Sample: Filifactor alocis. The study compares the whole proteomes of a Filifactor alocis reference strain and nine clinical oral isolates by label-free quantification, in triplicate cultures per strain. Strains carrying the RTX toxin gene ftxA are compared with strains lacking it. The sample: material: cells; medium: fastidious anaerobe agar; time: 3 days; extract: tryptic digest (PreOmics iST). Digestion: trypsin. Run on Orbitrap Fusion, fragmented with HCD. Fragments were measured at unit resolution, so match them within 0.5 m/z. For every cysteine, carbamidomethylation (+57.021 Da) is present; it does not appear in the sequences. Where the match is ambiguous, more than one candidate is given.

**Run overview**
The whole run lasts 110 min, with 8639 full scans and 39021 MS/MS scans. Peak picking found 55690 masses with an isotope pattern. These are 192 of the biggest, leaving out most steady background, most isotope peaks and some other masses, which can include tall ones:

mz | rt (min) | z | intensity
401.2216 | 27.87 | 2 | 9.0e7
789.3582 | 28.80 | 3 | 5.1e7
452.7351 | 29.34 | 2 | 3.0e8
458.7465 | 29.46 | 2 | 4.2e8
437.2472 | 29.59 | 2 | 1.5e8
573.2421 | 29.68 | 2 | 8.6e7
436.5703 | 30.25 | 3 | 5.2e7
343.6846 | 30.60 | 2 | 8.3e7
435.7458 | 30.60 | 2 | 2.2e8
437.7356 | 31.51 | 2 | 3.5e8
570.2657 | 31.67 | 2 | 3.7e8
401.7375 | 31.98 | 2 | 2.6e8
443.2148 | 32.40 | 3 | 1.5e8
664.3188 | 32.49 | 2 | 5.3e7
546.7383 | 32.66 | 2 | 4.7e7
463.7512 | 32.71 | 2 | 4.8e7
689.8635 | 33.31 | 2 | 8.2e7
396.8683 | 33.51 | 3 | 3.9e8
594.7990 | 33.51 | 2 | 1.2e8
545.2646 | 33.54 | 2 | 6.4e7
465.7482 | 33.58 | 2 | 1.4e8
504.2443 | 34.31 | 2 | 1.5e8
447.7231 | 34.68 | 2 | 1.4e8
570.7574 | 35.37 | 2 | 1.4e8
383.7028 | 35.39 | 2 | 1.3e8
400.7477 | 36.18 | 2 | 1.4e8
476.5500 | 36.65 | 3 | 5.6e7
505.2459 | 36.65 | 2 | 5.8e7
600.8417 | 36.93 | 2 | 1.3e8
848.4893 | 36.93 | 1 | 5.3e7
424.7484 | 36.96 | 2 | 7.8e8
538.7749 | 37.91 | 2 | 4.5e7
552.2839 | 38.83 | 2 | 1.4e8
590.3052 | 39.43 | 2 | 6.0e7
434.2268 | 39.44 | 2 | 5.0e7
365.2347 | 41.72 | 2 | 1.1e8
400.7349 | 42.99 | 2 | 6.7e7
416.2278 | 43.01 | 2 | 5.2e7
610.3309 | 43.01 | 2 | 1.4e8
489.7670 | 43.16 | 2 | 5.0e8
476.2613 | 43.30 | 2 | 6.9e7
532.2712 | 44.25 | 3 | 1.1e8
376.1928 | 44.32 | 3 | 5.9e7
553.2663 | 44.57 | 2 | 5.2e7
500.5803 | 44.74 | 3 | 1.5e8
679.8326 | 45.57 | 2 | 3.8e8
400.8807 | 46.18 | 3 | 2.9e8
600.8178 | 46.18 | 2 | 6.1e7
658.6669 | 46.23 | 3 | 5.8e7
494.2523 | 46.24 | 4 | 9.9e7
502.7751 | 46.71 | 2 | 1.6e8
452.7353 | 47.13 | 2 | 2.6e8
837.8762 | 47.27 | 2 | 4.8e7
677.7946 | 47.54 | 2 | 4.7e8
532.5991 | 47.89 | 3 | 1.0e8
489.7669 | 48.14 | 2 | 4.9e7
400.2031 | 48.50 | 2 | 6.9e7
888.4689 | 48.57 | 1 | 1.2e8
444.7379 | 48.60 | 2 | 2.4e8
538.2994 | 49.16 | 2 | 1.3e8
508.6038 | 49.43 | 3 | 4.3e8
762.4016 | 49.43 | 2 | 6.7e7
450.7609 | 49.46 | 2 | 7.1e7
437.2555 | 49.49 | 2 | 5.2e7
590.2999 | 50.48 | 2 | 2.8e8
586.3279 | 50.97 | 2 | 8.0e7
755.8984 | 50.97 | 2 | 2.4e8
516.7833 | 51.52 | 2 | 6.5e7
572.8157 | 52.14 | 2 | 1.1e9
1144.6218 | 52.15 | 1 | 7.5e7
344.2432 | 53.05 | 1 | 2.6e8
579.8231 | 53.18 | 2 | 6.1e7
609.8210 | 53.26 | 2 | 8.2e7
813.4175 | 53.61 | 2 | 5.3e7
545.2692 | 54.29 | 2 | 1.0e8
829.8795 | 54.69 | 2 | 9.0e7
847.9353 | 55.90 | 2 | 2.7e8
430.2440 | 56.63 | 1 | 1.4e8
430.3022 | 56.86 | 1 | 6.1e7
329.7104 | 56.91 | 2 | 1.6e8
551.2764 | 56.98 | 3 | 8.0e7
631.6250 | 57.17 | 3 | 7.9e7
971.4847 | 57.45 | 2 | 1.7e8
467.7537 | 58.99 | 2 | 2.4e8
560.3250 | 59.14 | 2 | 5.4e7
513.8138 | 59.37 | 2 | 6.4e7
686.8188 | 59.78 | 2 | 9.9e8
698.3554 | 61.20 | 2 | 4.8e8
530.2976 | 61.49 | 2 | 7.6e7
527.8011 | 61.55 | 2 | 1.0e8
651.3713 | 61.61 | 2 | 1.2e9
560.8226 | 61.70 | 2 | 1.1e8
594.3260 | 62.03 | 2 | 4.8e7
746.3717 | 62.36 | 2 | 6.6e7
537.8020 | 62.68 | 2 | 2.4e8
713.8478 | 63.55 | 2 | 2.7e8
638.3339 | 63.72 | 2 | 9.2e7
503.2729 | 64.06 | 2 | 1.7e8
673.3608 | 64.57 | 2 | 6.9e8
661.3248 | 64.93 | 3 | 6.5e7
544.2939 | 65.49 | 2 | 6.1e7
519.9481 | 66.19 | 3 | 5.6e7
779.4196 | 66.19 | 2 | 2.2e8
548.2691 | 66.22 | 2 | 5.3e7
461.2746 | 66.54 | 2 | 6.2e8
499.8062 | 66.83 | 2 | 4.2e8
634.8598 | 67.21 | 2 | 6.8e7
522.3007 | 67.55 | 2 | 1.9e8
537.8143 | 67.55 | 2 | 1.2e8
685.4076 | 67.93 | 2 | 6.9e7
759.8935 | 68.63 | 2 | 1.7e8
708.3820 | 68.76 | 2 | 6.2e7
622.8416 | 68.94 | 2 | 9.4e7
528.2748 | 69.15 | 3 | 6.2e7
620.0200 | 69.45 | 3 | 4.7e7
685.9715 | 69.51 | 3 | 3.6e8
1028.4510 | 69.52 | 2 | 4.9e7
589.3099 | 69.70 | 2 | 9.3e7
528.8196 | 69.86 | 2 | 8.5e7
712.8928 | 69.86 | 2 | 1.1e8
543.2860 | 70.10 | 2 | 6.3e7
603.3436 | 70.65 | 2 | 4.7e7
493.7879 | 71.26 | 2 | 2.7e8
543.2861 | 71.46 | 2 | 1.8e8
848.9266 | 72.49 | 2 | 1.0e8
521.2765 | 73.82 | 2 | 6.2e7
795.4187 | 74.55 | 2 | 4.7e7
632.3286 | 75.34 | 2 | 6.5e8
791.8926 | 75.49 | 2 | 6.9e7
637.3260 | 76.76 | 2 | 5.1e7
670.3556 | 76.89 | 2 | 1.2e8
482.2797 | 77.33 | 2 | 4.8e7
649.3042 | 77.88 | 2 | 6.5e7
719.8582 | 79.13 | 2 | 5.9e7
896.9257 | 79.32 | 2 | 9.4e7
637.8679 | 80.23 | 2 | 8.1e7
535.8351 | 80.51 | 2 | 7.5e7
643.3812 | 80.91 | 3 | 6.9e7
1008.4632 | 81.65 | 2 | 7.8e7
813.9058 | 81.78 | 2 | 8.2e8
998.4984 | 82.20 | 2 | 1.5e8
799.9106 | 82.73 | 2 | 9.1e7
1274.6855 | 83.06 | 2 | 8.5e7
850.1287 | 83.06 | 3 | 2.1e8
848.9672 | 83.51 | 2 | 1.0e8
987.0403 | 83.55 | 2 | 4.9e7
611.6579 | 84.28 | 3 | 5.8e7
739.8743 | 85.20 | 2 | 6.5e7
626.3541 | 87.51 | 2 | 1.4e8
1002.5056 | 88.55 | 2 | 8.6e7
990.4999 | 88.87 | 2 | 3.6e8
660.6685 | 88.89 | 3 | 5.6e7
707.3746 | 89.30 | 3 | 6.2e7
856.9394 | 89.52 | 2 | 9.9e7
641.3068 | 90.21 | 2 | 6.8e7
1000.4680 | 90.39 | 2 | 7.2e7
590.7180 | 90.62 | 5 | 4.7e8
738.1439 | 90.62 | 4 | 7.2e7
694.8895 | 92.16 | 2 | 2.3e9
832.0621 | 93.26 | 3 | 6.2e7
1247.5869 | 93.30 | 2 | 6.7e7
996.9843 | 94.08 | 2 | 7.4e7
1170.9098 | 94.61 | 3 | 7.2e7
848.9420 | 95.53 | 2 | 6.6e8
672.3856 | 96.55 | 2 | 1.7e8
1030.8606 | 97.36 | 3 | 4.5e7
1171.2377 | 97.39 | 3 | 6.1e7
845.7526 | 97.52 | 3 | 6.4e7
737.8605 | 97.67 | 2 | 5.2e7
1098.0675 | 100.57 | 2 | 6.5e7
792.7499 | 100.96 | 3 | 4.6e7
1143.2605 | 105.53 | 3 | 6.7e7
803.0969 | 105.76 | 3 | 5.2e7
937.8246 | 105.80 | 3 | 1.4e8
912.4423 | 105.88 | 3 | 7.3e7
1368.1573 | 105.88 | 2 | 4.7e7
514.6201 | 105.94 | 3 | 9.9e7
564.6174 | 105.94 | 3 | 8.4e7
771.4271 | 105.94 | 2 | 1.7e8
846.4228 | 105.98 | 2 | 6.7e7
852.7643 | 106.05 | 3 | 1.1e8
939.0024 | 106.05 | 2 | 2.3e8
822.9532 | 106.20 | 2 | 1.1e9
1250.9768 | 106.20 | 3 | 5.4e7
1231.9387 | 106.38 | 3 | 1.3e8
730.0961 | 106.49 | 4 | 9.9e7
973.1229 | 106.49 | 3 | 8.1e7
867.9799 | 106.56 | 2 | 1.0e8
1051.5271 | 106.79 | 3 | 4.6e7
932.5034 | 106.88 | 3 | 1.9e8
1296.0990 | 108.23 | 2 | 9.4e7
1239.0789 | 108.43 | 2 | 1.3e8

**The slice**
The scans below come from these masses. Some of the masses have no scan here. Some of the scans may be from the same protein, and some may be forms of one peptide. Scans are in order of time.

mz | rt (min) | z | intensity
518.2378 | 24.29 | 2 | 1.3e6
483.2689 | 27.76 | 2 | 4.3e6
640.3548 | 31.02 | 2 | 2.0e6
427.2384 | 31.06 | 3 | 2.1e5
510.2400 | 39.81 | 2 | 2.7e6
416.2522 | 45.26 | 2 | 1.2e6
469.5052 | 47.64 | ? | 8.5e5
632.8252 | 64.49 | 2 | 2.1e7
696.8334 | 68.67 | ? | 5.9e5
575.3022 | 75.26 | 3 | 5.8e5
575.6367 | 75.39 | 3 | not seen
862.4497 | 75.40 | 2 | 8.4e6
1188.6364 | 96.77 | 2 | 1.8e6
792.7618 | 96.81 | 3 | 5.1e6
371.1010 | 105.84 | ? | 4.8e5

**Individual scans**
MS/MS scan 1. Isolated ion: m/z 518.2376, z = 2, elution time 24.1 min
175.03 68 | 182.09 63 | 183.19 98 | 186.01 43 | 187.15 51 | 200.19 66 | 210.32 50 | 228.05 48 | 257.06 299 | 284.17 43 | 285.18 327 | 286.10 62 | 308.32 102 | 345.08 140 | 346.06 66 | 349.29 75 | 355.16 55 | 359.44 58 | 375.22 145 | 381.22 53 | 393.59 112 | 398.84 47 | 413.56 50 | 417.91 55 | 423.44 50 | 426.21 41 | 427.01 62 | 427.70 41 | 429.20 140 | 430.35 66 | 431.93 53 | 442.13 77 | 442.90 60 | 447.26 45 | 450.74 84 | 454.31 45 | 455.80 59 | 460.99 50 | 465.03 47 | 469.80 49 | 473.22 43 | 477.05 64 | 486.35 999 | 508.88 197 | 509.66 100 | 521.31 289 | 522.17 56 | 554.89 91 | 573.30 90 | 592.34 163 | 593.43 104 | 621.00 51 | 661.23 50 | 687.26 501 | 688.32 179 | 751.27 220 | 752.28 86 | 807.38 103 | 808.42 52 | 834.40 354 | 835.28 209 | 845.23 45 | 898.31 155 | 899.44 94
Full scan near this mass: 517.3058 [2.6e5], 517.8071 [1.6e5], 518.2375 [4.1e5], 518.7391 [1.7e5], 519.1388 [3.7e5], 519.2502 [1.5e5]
Peptide call: HFNM[Oxidation]DLSR 98%
Source protein: Chaperone protein DnaK (dnaK, D6GR87)
Peak labels: y1+ at 175.03, y3+ at 375.22, y6+ at 751.27, y7+ at 898.31, b2+ at 285.18, b5+ at 661.23, y4-NH3+ at 473.22, b3-H2O+ at 381.22, a2+ at 257.06, y6+ 13C at 752.28, y7+ 13C at 899.44

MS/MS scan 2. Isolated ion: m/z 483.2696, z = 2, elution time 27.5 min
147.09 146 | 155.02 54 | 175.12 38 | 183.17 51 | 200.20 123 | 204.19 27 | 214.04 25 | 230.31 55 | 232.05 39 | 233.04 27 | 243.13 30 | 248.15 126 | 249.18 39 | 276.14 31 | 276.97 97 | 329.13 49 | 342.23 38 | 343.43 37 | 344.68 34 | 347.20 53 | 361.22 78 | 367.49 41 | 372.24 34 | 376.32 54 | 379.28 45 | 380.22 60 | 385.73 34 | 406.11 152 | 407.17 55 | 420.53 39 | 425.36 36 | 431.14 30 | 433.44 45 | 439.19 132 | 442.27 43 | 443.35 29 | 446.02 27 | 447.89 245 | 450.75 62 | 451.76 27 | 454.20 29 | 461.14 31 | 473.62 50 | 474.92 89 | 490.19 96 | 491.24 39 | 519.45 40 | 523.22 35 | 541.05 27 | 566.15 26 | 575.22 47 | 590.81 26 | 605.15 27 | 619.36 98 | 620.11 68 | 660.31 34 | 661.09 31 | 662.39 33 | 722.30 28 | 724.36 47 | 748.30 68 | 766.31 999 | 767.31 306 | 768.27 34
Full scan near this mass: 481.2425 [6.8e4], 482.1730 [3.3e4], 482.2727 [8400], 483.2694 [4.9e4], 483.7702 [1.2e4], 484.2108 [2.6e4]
Peptide call: AKFEELTK 99%
Source protein: Chaperone protein DnaK (dnaK, D6GR87)
Peak labels: y1+ at 147.09, y2+ at 248.15, y3+ at 361.22, y4+ at 490.19, y5+ at 619.36, y6+ at 766.31, y7++ at 447.89, b2+ at 200.20, b3+ at 347.20, b2-NH3+ at 183.17, b3-H2O+ at 329.13, y4+ 13C at 491.24, y6+ 13C at 767.31

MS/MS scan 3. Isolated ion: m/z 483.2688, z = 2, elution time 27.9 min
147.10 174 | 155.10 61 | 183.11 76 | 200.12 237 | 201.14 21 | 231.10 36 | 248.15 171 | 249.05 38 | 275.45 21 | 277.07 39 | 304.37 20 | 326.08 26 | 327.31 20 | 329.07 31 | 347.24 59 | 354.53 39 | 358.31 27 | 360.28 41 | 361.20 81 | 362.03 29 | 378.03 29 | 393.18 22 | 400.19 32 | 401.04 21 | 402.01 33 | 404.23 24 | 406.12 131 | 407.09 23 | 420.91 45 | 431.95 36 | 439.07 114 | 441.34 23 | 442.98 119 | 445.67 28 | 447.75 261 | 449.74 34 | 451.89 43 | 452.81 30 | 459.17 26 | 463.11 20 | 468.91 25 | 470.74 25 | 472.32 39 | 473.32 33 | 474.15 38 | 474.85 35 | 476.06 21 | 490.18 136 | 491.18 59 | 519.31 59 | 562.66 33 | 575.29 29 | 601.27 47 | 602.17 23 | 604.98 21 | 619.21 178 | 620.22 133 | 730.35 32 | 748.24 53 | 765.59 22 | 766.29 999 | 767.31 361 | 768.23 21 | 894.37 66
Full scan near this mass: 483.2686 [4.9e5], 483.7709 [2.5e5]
The same precursor as scan 2 and at about the same time. Shared peaks include scan 2's b3+, y1+, y2+, y3+, y4+, y5+, y6+ and y7++.
Peptide call: AKFEELTK 99%
Source protein: Chaperone protein DnaK (dnaK, D6GR87)
Peak labels: y1+ at 147.10, y2+ at 248.15, y3+ at 361.20, y4+ at 490.18, y5+ at 619.21, y6+ at 766.29, y7+ at 894.37, y7++ at 447.75, b2+ at 200.12, b3+ at 347.24, y2-NH3+ at 231.10, y4-H2O+ at 472.32, y5-H2O+ at 601.27, b2-NH3+ at 183.11, b3-H2O+ at 329.07, b4-NH3+ at 459.17, y3+ 13C at 362.03, y4+ 13C at 491.18, y6+ 13C at 767.31

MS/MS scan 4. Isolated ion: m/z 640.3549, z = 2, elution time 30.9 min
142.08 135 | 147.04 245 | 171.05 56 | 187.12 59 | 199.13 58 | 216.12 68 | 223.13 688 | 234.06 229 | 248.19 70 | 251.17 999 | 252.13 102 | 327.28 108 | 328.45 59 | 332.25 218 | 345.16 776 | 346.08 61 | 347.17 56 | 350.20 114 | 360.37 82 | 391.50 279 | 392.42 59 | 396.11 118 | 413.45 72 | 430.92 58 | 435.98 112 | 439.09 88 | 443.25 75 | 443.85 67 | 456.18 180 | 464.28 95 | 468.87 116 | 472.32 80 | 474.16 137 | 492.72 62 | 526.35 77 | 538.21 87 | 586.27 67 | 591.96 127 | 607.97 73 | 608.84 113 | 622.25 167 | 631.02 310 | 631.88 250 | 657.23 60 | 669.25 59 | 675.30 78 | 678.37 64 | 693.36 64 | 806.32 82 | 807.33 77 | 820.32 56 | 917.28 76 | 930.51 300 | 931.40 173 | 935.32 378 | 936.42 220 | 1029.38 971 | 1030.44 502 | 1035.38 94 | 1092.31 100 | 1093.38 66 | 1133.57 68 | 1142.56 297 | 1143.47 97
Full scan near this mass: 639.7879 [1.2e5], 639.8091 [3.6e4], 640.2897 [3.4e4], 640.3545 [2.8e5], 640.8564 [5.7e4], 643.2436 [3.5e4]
Peptide call: HLVNQTIEPTK 99%
Source protein: Chaperone protein DnaK (dnaK, D6GR87)
Peak labels: y1+ at 147.04, y2+ at 248.19, y3+ at 345.16, y4+ at 474.16, y8+ at 930.51, y9+ at 1029.38, y10+ at 1142.56, b2+ at 251.17, b3+ at 350.20, b4+ at 464.28, b6+ at 693.36, b7+ at 806.32, b8+ at 935.32, b10+ at 1133.57, y4-H2O+ at 456.18, b3-H2O+ at 332.25, b6-H2O+ at 675.30, b8-H2O+ at 917.28, a2+ at 223.13, parent-H2O++ at 631.02, y8+ 13C at 931.40, b8+ 13C at 936.42, y9+ 13C at 1030.44, y10+ 13C at 1143.47

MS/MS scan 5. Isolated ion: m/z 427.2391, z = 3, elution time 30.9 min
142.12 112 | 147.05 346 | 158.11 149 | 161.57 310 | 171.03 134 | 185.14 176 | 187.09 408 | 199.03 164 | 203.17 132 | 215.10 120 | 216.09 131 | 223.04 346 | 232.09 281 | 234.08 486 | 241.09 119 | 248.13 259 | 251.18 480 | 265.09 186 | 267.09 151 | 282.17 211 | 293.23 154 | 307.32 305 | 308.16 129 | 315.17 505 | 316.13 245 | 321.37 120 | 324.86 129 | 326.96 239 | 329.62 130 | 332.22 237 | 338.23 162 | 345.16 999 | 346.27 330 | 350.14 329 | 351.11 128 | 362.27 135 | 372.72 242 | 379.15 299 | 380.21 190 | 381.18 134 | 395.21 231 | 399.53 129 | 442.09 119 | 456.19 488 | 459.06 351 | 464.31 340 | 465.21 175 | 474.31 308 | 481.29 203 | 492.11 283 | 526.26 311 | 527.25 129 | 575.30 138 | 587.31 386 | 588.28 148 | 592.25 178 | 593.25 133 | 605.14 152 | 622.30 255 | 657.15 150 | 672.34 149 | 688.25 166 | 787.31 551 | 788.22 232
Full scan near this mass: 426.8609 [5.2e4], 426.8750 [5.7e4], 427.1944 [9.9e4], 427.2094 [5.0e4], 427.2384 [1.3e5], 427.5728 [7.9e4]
The same neutral mass as scan 4, in a different charge state and at about the same time. Recurring here: scan 4's b2+, b3+, b4+, y1+, y2+, y3+ and y4+.
Peptide call: HLVNQTIEPTK 99%
Source protein: Chaperone protein DnaK (dnaK, D6GR87)
Peak labels: y1+ at 147.05, y2+ at 248.13, y3+ at 345.16, y4+ at 474.31, y5+ at 587.31, b2+ at 251.18, b3+ at 350.14, b4+ at 464.31, b5+ at 592.25, b3-H2O+ at 332.22, a2+ at 223.04, y5+ 13C at 588.28

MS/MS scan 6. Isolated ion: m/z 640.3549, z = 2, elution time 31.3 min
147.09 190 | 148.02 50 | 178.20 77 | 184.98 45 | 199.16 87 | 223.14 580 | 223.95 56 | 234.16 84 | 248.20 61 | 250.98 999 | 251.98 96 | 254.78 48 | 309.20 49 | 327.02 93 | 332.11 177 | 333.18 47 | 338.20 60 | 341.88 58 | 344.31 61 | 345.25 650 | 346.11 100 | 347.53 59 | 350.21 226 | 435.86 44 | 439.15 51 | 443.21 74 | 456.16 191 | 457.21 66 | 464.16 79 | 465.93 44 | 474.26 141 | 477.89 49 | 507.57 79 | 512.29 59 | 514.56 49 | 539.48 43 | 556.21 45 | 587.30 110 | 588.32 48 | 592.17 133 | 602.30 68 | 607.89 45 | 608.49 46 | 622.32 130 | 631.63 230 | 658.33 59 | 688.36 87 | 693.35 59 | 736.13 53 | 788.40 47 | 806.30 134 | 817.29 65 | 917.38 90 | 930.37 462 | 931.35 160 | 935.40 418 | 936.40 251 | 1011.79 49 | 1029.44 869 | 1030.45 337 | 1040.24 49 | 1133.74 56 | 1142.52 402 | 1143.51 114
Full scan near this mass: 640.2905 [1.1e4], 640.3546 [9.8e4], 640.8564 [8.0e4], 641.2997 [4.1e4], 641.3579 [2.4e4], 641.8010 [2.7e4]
Same precursor as scan 4 and at about the same time. Recurring here: scan 4's b8+, y1+, y2+, y3+, y4+, y8+, y9+ and y10+.
Peptide call: HLVNQTIEPTK 99%
Source protein: Chaperone protein DnaK (dnaK, D6GR87)
Peak labels: y1+ at 147.09, y2+ at 248.20, y3+ at 345.25, y4+ at 474.26, y5+ at 587.30, y6+ at 688.36, y8+ at 930.37, y9+ at 1029.44, y10+ at 1142.52, b2+ at 250.98, b3+ at 350.21, b4+ at 464.16, b5+ at 592.17, b6+ at 693.35, b7+ at 806.30, b8+ at 935.40, y3-H2O+ at 327.02, y4-H2O+ at 456.16, b3-H2O+ at 332.11, b7-H2O+ at 788.40, b8-H2O+ at 917.38, a2+ at 223.14, y5+ 13C at 588.32, y8+ 13C at 931.35, b8+ 13C at 936.40, y9+ 13C at 1030.45, y10+ 13C at 1143.51

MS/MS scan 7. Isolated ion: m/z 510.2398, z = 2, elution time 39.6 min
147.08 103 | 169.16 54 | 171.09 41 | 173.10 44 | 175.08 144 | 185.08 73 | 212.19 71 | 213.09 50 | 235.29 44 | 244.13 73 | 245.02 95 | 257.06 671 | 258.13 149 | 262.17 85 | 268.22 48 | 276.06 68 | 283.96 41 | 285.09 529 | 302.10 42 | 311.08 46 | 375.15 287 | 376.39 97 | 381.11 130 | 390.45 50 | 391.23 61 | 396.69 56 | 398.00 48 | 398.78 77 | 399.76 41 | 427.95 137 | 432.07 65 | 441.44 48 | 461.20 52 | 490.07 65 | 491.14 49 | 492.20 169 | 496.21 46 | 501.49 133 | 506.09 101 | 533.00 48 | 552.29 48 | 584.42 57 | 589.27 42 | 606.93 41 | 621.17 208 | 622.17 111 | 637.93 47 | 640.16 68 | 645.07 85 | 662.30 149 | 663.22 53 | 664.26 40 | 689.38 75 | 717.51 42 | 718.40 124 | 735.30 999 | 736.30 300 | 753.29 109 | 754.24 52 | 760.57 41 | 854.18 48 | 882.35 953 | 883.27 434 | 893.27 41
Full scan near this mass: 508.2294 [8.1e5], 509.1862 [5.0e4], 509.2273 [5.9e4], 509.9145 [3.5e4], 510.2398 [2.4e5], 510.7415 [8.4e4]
Compared with scan 1, the neutral mass is about 16.00 Da lighter. Recurring here: that scan's b2+, y1+ and y3+. Moved by the same mass: that scan's b5+ to 645.07, y6+ to 735.30, y7+ to 882.35.
Peptide call: HFNMDLSR 99%
Source protein: Chaperone protein DnaK (dnaK, D6GR87)
Peak labels: y1+ at 175.08, y2+ at 262.17, y3+ at 375.15, y5+ at 621.17, y5++ at 311.08, y6+ at 735.30, y7+ at 882.35, b2+ at 285.09, b5+ at 645.07, y2-H2O+ at 244.13, y2-NH3+ at 245.02, b3-H2O+ at 381.11, a2+ at 257.06, parent-H2O++ at 501.49, y5+ 13C at 622.17, y6+ 13C at 736.30, y7+ 13C at 883.27

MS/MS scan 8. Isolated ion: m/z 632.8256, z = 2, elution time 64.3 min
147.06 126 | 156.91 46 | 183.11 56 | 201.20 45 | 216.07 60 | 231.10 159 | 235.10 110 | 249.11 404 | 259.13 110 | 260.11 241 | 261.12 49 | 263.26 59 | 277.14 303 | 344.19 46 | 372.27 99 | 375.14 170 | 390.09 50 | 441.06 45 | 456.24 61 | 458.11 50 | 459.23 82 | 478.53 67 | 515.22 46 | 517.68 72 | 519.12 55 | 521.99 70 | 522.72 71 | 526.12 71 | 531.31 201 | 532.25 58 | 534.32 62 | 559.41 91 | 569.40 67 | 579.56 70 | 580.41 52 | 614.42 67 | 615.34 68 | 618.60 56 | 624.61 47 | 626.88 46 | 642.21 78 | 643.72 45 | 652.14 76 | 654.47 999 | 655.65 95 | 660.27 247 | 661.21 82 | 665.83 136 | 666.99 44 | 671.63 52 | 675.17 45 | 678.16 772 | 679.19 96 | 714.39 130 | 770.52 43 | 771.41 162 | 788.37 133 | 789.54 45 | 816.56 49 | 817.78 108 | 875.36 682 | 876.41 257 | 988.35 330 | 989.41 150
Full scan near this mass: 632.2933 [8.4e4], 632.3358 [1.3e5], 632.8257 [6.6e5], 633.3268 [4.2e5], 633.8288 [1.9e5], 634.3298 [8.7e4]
Peptide call: EFLSQEGVDLK 99%
Source protein: Chaperone protein DnaK (dnaK, D6GR87)
Peak labels: y1+ at 147.06, y2+ at 260.11, y3+ at 375.14, y5+ at 531.31, y6+ at 660.27, y7+ at 788.37, y8+ at 875.36, y9+ at 988.35, b2+ at 277.14, b3+ at 390.09, y4-H2O+ at 456.24, y6-H2O+ at 642.21, y7-NH3+ at 771.41, y10-H2O++ at 559.41, b2-H2O+ at 259.13, b4-H2O+ at 459.23, a2+ at 249.11, y5+ 13C at 532.25, y6+ 13C at 661.21, y7+ 13C at 789.54, y8+ 13C at 876.41, y9+ 13C at 989.41

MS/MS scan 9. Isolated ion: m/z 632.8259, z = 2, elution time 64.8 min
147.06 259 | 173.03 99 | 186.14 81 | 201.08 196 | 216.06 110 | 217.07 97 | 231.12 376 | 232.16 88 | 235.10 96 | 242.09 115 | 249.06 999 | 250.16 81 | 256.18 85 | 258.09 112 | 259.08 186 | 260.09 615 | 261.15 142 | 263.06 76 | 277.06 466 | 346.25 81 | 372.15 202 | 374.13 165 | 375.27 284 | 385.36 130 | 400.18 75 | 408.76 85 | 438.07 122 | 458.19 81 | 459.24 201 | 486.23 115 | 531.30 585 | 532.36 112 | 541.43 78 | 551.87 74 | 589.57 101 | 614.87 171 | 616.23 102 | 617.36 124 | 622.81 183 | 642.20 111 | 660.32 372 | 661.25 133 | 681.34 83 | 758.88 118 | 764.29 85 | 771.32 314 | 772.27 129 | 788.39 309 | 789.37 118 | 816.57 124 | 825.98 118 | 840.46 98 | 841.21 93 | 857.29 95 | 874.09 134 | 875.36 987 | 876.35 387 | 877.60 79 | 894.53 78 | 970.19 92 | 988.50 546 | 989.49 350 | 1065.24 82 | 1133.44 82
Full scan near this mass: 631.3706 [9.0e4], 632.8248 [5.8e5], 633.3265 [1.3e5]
The same precursor as scan 8 and at about the same time. The peaks in common include that scan's y1+, y2+, y3+, y5+, y6+, y7+, y8+ and y9+.
Peptide call: EFLSQEGVDLK 99%
Source protein: Chaperone protein DnaK (dnaK, D6GR87)
Peak labels: y1+ at 147.06, y2+ at 260.09, y3+ at 375.27, y5+ at 531.30, y6+ at 660.32, y7+ at 788.39, y8+ at 875.36, y9+ at 988.50, b2+ at 277.06, y2-H2O+ at 242.09, y7-NH3+ at 771.32, b2-H2O+ at 259.08, b3-H2O+ at 372.15, b4-H2O+ at 459.24, a2+ at 249.06, y5+ 13C at 532.36, y6+ 13C at 661.25, y7-NH3+ 13C at 772.27, y7+ 13C at 789.37, y8+ 13C at 876.35, y9+ 13C at 989.49

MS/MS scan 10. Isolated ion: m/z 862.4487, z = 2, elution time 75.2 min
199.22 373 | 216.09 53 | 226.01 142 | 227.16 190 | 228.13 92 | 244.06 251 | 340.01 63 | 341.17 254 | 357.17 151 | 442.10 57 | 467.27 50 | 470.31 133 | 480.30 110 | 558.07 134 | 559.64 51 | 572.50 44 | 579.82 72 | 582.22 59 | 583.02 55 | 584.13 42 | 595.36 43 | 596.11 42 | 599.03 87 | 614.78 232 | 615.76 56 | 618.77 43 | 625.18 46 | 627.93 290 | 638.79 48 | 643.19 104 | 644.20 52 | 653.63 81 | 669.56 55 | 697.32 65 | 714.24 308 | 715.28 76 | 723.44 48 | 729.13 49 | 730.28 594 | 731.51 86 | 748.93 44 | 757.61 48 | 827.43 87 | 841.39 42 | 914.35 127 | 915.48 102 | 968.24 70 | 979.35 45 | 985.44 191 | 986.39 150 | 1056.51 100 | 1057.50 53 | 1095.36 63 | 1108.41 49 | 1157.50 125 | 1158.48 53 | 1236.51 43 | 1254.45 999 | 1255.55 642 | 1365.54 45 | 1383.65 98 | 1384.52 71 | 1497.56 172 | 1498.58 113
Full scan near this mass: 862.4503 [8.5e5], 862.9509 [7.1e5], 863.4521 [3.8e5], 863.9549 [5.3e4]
Peptide call: IINEPTAASIAYGFEK 99%
Source protein: Chaperone protein DnaK (dnaK, D6GR87)
Peak labels: y4+ at 480.30, y5+ at 643.19, y6+ at 714.24, y7+ at 827.43, y8+ at 914.35, y9+ at 985.44, y10+ at 1056.51, y11+ at 1157.50, y12+ at 1254.45, y12++ at 627.93, y13+ at 1383.65, y14+ at 1497.56, b2+ at 227.16, b3+ at 341.17, b4+ at 470.31, y5-H2O+ at 625.18, y6-NH3+ at 697.32, y12-H2O+ at 1236.51, y12-H2O++ at 618.77, y13-H2O+ at 1365.54, a2+ at 199.22, a4+ at 442.10, y5+ 13C at 644.20, y6+ 13C at 715.28, y9+ 13C at 986.39, y10+ 13C at 1057.50, y11+ 13C at 1158.48, y12+ 13C at 1255.55, y13+ 13C at 1384.52, y14+ 13C at 1498.58

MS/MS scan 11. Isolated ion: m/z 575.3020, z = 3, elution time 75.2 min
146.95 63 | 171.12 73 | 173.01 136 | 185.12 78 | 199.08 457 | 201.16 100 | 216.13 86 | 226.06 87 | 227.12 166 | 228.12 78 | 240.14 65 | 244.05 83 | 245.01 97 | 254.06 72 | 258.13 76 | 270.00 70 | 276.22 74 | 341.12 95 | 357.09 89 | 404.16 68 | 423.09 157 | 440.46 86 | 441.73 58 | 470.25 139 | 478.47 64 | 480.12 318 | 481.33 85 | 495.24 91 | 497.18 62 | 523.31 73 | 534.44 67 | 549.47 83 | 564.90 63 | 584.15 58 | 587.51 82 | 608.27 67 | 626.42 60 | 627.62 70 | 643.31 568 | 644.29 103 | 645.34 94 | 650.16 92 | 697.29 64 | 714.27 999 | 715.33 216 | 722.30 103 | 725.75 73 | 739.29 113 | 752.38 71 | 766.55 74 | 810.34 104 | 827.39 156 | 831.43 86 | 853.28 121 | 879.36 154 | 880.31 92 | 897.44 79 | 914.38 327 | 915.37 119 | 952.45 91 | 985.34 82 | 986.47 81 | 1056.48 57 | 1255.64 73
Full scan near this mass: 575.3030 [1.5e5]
The same neutral mass as scan 10, in a different charge state and at about the same time. Shared peaks include that scan's y4+, y5+, y6+, y7+, y8+, y9+, y10+ and y12++.
Peptide call: IINEPTAASIAYGFEK 99%
Source protein: Chaperone protein DnaK (dnaK, D6GR87)
Peak labels: y1+ at 146.95, y2+ at 276.22, y3+ at 423.09, y4+ at 480.12, y5+ at 643.31, y6+ at 714.27, y7+ at 827.39, y8+ at 914.38, y9+ at 985.34, y10+ at 1056.48, y12++ at 627.62, b2+ at 227.12, b3+ at 341.12, b4+ at 470.25, b7+ at 739.29, b8+ at 810.34, b9+ at 897.44, y2-H2O+ at 258.13, y6-NH3+ at 697.29, b7-NH3+ at 722.30, b9-H2O+ at 879.36, b9-H2O++ at 440.46, a2+ at 199.08, y5+ 13C at 644.29, y6+ 13C at 715.33, b9-H2O+ 13C at 880.31, y8+ 13C at 915.37

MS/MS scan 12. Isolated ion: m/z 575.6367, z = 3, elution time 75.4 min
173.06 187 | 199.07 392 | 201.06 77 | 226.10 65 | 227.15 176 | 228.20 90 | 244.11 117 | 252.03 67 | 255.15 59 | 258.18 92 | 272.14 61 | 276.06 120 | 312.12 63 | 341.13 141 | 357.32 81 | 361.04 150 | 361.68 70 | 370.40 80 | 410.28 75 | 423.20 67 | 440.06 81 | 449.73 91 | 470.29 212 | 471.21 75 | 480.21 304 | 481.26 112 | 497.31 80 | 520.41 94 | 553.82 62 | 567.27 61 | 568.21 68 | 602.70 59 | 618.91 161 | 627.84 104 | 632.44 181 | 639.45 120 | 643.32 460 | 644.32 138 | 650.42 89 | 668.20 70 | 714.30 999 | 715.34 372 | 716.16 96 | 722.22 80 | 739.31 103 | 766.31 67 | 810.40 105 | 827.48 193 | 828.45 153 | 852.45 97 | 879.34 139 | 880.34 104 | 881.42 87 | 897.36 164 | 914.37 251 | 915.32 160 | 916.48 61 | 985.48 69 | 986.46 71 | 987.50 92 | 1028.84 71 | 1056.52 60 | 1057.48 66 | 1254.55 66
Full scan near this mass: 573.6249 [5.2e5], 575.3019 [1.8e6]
Peptide call: IINEPTAASIAYGFEK at M+1 99%
Source protein: Chaperone protein DnaK (dnaK, D6GR87)
Peak labels: y2+ at 276.06, y3+ at 423.20, y4+ at 480.21, y5+ at 643.32, y6+ at 714.30, y7+ at 827.48, y8+ at 914.37, y9+ at 985.48, y10+ at 1056.52, y12+ at 1254.55, y12++ at 627.84, b2+ at 227.15, b3+ at 341.13, b4+ at 470.29, b5+ at 567.27, b6+ at 668.20, b7+ at 739.31, b7++ at 370.40, b8+ at 810.40, b9+ at 897.36, y2-H2O+ at 258.18, y12-H2O++ at 618.91, b6-H2O+ at 650.42, b9-H2O+ at 879.34, a2+ at 199.07, b4+ 13C at 471.21, y4+ 13C at 481.26, y5+ 13C at 644.32, y6+ 13C at 715.34, y8+ 13C at 915.32

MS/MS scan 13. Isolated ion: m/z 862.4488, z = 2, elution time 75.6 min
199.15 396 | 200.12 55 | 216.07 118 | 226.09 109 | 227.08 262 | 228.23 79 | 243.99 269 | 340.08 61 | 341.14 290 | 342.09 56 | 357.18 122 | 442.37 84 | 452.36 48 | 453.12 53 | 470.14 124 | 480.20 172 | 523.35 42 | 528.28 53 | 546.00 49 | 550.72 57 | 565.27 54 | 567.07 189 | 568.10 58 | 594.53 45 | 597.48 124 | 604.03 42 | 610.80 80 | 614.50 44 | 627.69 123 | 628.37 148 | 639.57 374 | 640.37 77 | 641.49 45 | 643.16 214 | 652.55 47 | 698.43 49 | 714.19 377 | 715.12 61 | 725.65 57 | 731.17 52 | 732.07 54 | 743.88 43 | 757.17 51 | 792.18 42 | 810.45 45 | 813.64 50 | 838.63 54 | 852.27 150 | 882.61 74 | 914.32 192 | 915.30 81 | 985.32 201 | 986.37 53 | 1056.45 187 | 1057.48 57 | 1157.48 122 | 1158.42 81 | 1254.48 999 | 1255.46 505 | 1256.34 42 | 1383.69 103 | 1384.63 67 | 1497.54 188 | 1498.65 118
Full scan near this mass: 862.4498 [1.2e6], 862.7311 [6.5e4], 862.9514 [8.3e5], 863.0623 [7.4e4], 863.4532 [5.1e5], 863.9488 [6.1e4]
The same precursor as scan 10 and at about the same time. The peaks in common include that scan's y8+, y9+, y10+, y11+, y12+, y12++, y13+ and y14+.
Peptide call: IINEPTAASIAYGFEK 99%
Source protein: Chaperone protein DnaK (dnaK, D6GR87)
Peak labels: y4+ at 480.20, y5+ at 643.16, y6+ at 714.19, y8+ at 914.32, y9+ at 985.32, y10+ at 1056.45, y11+ at 1157.48, y12+ at 1254.48, y12++ at 627.69, y13+ at 1383.69, y14+ at 1497.54, b2+ at 227.08, b3+ at 341.14, b4+ at 470.14, b5+ at 567.07, b4-NH3+ at 453.12, b8-H2O+ at 792.18, a2+ at 199.15, b5+ 13C at 568.10, y6+ 13C at 715.12, y8+ 13C at 915.30, y9+ 13C at 986.37, y10+ 13C at 1057.48, y11+ 13C at 1158.42, y12+ 13C at 1255.46, y13+ 13C at 1384.63, y14+ 13C at 1498.65

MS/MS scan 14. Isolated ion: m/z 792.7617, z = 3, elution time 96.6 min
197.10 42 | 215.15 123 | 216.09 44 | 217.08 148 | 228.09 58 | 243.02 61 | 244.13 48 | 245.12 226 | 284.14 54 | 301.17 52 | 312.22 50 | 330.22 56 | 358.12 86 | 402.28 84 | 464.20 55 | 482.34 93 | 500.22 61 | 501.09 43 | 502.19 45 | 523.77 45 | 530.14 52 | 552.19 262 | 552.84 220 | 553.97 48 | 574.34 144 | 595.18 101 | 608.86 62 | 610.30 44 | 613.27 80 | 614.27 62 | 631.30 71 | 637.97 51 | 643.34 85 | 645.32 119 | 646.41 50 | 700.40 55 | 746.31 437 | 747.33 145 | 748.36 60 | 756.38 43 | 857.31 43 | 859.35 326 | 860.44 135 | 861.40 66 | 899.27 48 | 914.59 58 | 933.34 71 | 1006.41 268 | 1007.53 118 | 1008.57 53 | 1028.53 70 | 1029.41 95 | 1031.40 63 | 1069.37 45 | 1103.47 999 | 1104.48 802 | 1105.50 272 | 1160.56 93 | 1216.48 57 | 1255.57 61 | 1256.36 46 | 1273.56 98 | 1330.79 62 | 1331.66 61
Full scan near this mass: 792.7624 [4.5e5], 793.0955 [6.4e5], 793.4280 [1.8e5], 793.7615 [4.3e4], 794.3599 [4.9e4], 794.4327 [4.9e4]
Peptide call: ELSSTLSTNINLPFITATATGPK 99%
Source protein: Chaperone protein DnaK (dnaK, D6GR87)
Peak labels: y3+ at 301.17, y4+ at 402.28, y6+ at 574.34, y7+ at 645.32, y8+ at 746.31, y9+ at 859.35, y10+ at 1006.41, y11+ at 1103.47, y11++ at 552.19, y12+ at 1216.48, y12++ at 608.86, y13+ at 1330.79, b2+ at 243.02, b3+ at 330.22, b6+ at 631.30, b9+ at 933.34, b11+ at 1160.56, b12+ at 1273.56, y3-NH3+ at 284.14, b5-H2O+ at 500.22, b6-H2O+ at 613.27, b7-H2O+ at 700.40, b10-H2O+ at 1028.53, b12-H2O+ at 1255.57, a2+ at 215.15, b10-NH3+ or b20-H2O++ at 1029.41, y7+ 13C at 646.41, y8+ 13C at 747.33, y9+ 13C at 860.44, y10+ 13C at 1007.53, y11+ 13C at 1104.48, y13+ 13C at 1331.66

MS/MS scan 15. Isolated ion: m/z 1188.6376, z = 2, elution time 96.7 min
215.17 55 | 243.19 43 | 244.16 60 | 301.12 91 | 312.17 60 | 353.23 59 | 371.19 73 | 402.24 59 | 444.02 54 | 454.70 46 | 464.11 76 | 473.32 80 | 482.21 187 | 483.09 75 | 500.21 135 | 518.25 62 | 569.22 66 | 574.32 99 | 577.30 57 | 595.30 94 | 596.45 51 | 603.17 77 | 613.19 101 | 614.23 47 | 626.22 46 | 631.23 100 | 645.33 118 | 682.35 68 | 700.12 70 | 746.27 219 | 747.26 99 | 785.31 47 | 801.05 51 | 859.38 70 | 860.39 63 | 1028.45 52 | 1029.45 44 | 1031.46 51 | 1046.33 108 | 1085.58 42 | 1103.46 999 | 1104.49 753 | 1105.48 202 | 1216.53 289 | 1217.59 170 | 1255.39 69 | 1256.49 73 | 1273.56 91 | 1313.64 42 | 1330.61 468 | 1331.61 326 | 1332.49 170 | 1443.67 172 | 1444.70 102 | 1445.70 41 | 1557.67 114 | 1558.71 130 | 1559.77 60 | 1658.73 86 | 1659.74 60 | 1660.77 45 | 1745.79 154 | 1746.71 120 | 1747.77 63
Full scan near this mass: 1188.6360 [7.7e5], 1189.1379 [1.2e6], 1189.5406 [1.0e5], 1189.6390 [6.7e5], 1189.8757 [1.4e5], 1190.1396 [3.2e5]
The same neutral mass as scan 14, at another charge and at about the same time. The peaks in common include scan 14's y4+, y6+, y7+, y8+, y9+, y11+, y12+ and y13+.
Peptide call: ELSSTLSTNINLPFITATATGPK 99%
Source protein: Chaperone protein DnaK (dnaK, D6GR87)
Peak labels: y2+ at 244.16, y3+ at 301.12, y4+ at 402.24, y5+ at 473.32, y6+ at 574.32, y7+ at 645.33, y8+ at 746.27, y9+ at 859.38, y11+ at 1103.46, y12+ at 1216.53, y13+ at 1330.61, y14+ at 1443.67, y15+ at 1557.67, y16+ at 1658.73, y17+ at 1745.79, b2+ at 243.19, b5+ at 518.25, b6+ at 631.23, b10+ at 1046.33, b12+ at 1273.56, y11-H2O+ at 1085.58, y13-NH3+ at 1313.64, b3-H2O+ at 312.17, b5-H2O+ at 500.21, b6-H2O+ at 613.19, b7-H2O+ at 700.12, b10-H2O+ at 1028.45, b12-H2O+ at 1255.39, b12-NH3+ at 1256.49, a6+ at 603.17, b6-H2O+ 13C at 614.23, y8+ 13C at 747.26, y11+ 13C at 1104.49, y12+ 13C at 1217.59, y13+ 13C at 1331.61, y14+ 13C at 1444.70, y15+ 13C at 1558.71, y16+ 13C at 1659.74, y17+ 13C at 1746.71

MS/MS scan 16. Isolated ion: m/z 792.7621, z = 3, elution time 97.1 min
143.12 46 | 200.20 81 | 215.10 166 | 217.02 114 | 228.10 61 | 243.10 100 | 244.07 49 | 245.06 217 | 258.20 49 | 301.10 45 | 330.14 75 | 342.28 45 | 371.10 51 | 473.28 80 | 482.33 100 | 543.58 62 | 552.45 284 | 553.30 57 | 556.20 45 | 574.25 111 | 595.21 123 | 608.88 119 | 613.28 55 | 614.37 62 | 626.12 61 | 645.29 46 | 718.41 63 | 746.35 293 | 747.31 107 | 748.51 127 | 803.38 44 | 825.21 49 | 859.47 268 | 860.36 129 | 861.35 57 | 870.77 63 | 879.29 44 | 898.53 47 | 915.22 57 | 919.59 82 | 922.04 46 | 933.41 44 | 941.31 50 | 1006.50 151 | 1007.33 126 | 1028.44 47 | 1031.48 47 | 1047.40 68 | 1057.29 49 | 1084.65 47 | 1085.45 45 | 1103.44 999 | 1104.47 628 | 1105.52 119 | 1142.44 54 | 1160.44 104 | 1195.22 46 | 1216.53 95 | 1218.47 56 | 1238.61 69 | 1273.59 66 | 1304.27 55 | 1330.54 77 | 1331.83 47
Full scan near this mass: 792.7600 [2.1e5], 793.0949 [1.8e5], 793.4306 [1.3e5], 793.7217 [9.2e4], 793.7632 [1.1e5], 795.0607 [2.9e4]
Same precursor as scan 14 and at about the same time. Shared peaks include scan 14's y8+, y9+, y10+, y11+, y11++, y12+, y12++ and y13+.
Peptide call: ELSSTLSTNINLPFITATATGPK 99%
Source protein: Chaperone protein DnaK (dnaK, D6GR87)
Peak labels: y3+ at 301.10, y5+ at 473.28, y6+ at 574.25, y7+ at 645.29, y8+ at 746.35, y9+ at 859.47, y10+ at 1006.50, y11+ at 1103.44, y11++ at 552.45, y12+ at 1216.53, y12++ at 608.88, y13+ at 1330.54, b2+ at 243.10, b3+ at 330.14, b7+ at 718.41, b9+ at 933.41, b11+ at 1160.44, b12+ at 1273.59, y6-H2O+ at 556.20, b6-H2O+ at 613.28, b10-H2O+ at 1028.44, b11-H2O+ at 1142.44, a2+ at 215.10, y8+ 13C at 747.31, y9+ 13C at 860.36, y11+ 13C at 1104.47

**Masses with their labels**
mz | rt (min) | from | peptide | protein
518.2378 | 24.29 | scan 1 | HFNM[Oxidation]DLSR | dnaK
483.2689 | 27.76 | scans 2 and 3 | AKFEELTK | dnaK
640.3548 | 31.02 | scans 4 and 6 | HLVNQTIEPTK | dnaK
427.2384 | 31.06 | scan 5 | HLVNQTIEPTK | dnaK
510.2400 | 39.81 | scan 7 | HFNMDLSR | dnaK
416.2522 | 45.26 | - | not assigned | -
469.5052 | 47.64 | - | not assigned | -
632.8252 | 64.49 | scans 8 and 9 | EFLSQEGVDLK | dnaK
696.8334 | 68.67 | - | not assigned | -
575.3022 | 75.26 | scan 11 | IINEPTAASIAYGFEK | dnaK
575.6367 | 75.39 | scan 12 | IINEPTAASIAYGFEK at M+1 | dnaK
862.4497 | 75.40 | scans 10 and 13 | IINEPTAASIAYGFEK | dnaK
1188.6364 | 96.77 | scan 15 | ELSSTLSTNINLPFITATATGPK | dnaK
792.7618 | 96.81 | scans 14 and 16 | ELSSTLSTNINLPFITATATGPK | dnaK
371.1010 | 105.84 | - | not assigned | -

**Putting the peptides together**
- Scans 1, 2, 3, 4, 5, 6, 7, 8, 9, 10, 11, 12, 13, 14, 15 and 16: 6 peptides of Chaperone protein DnaK (dnaK, D6GR87). These scans cover residues 144-159, 215-225 and 244-293 of its 611 residues.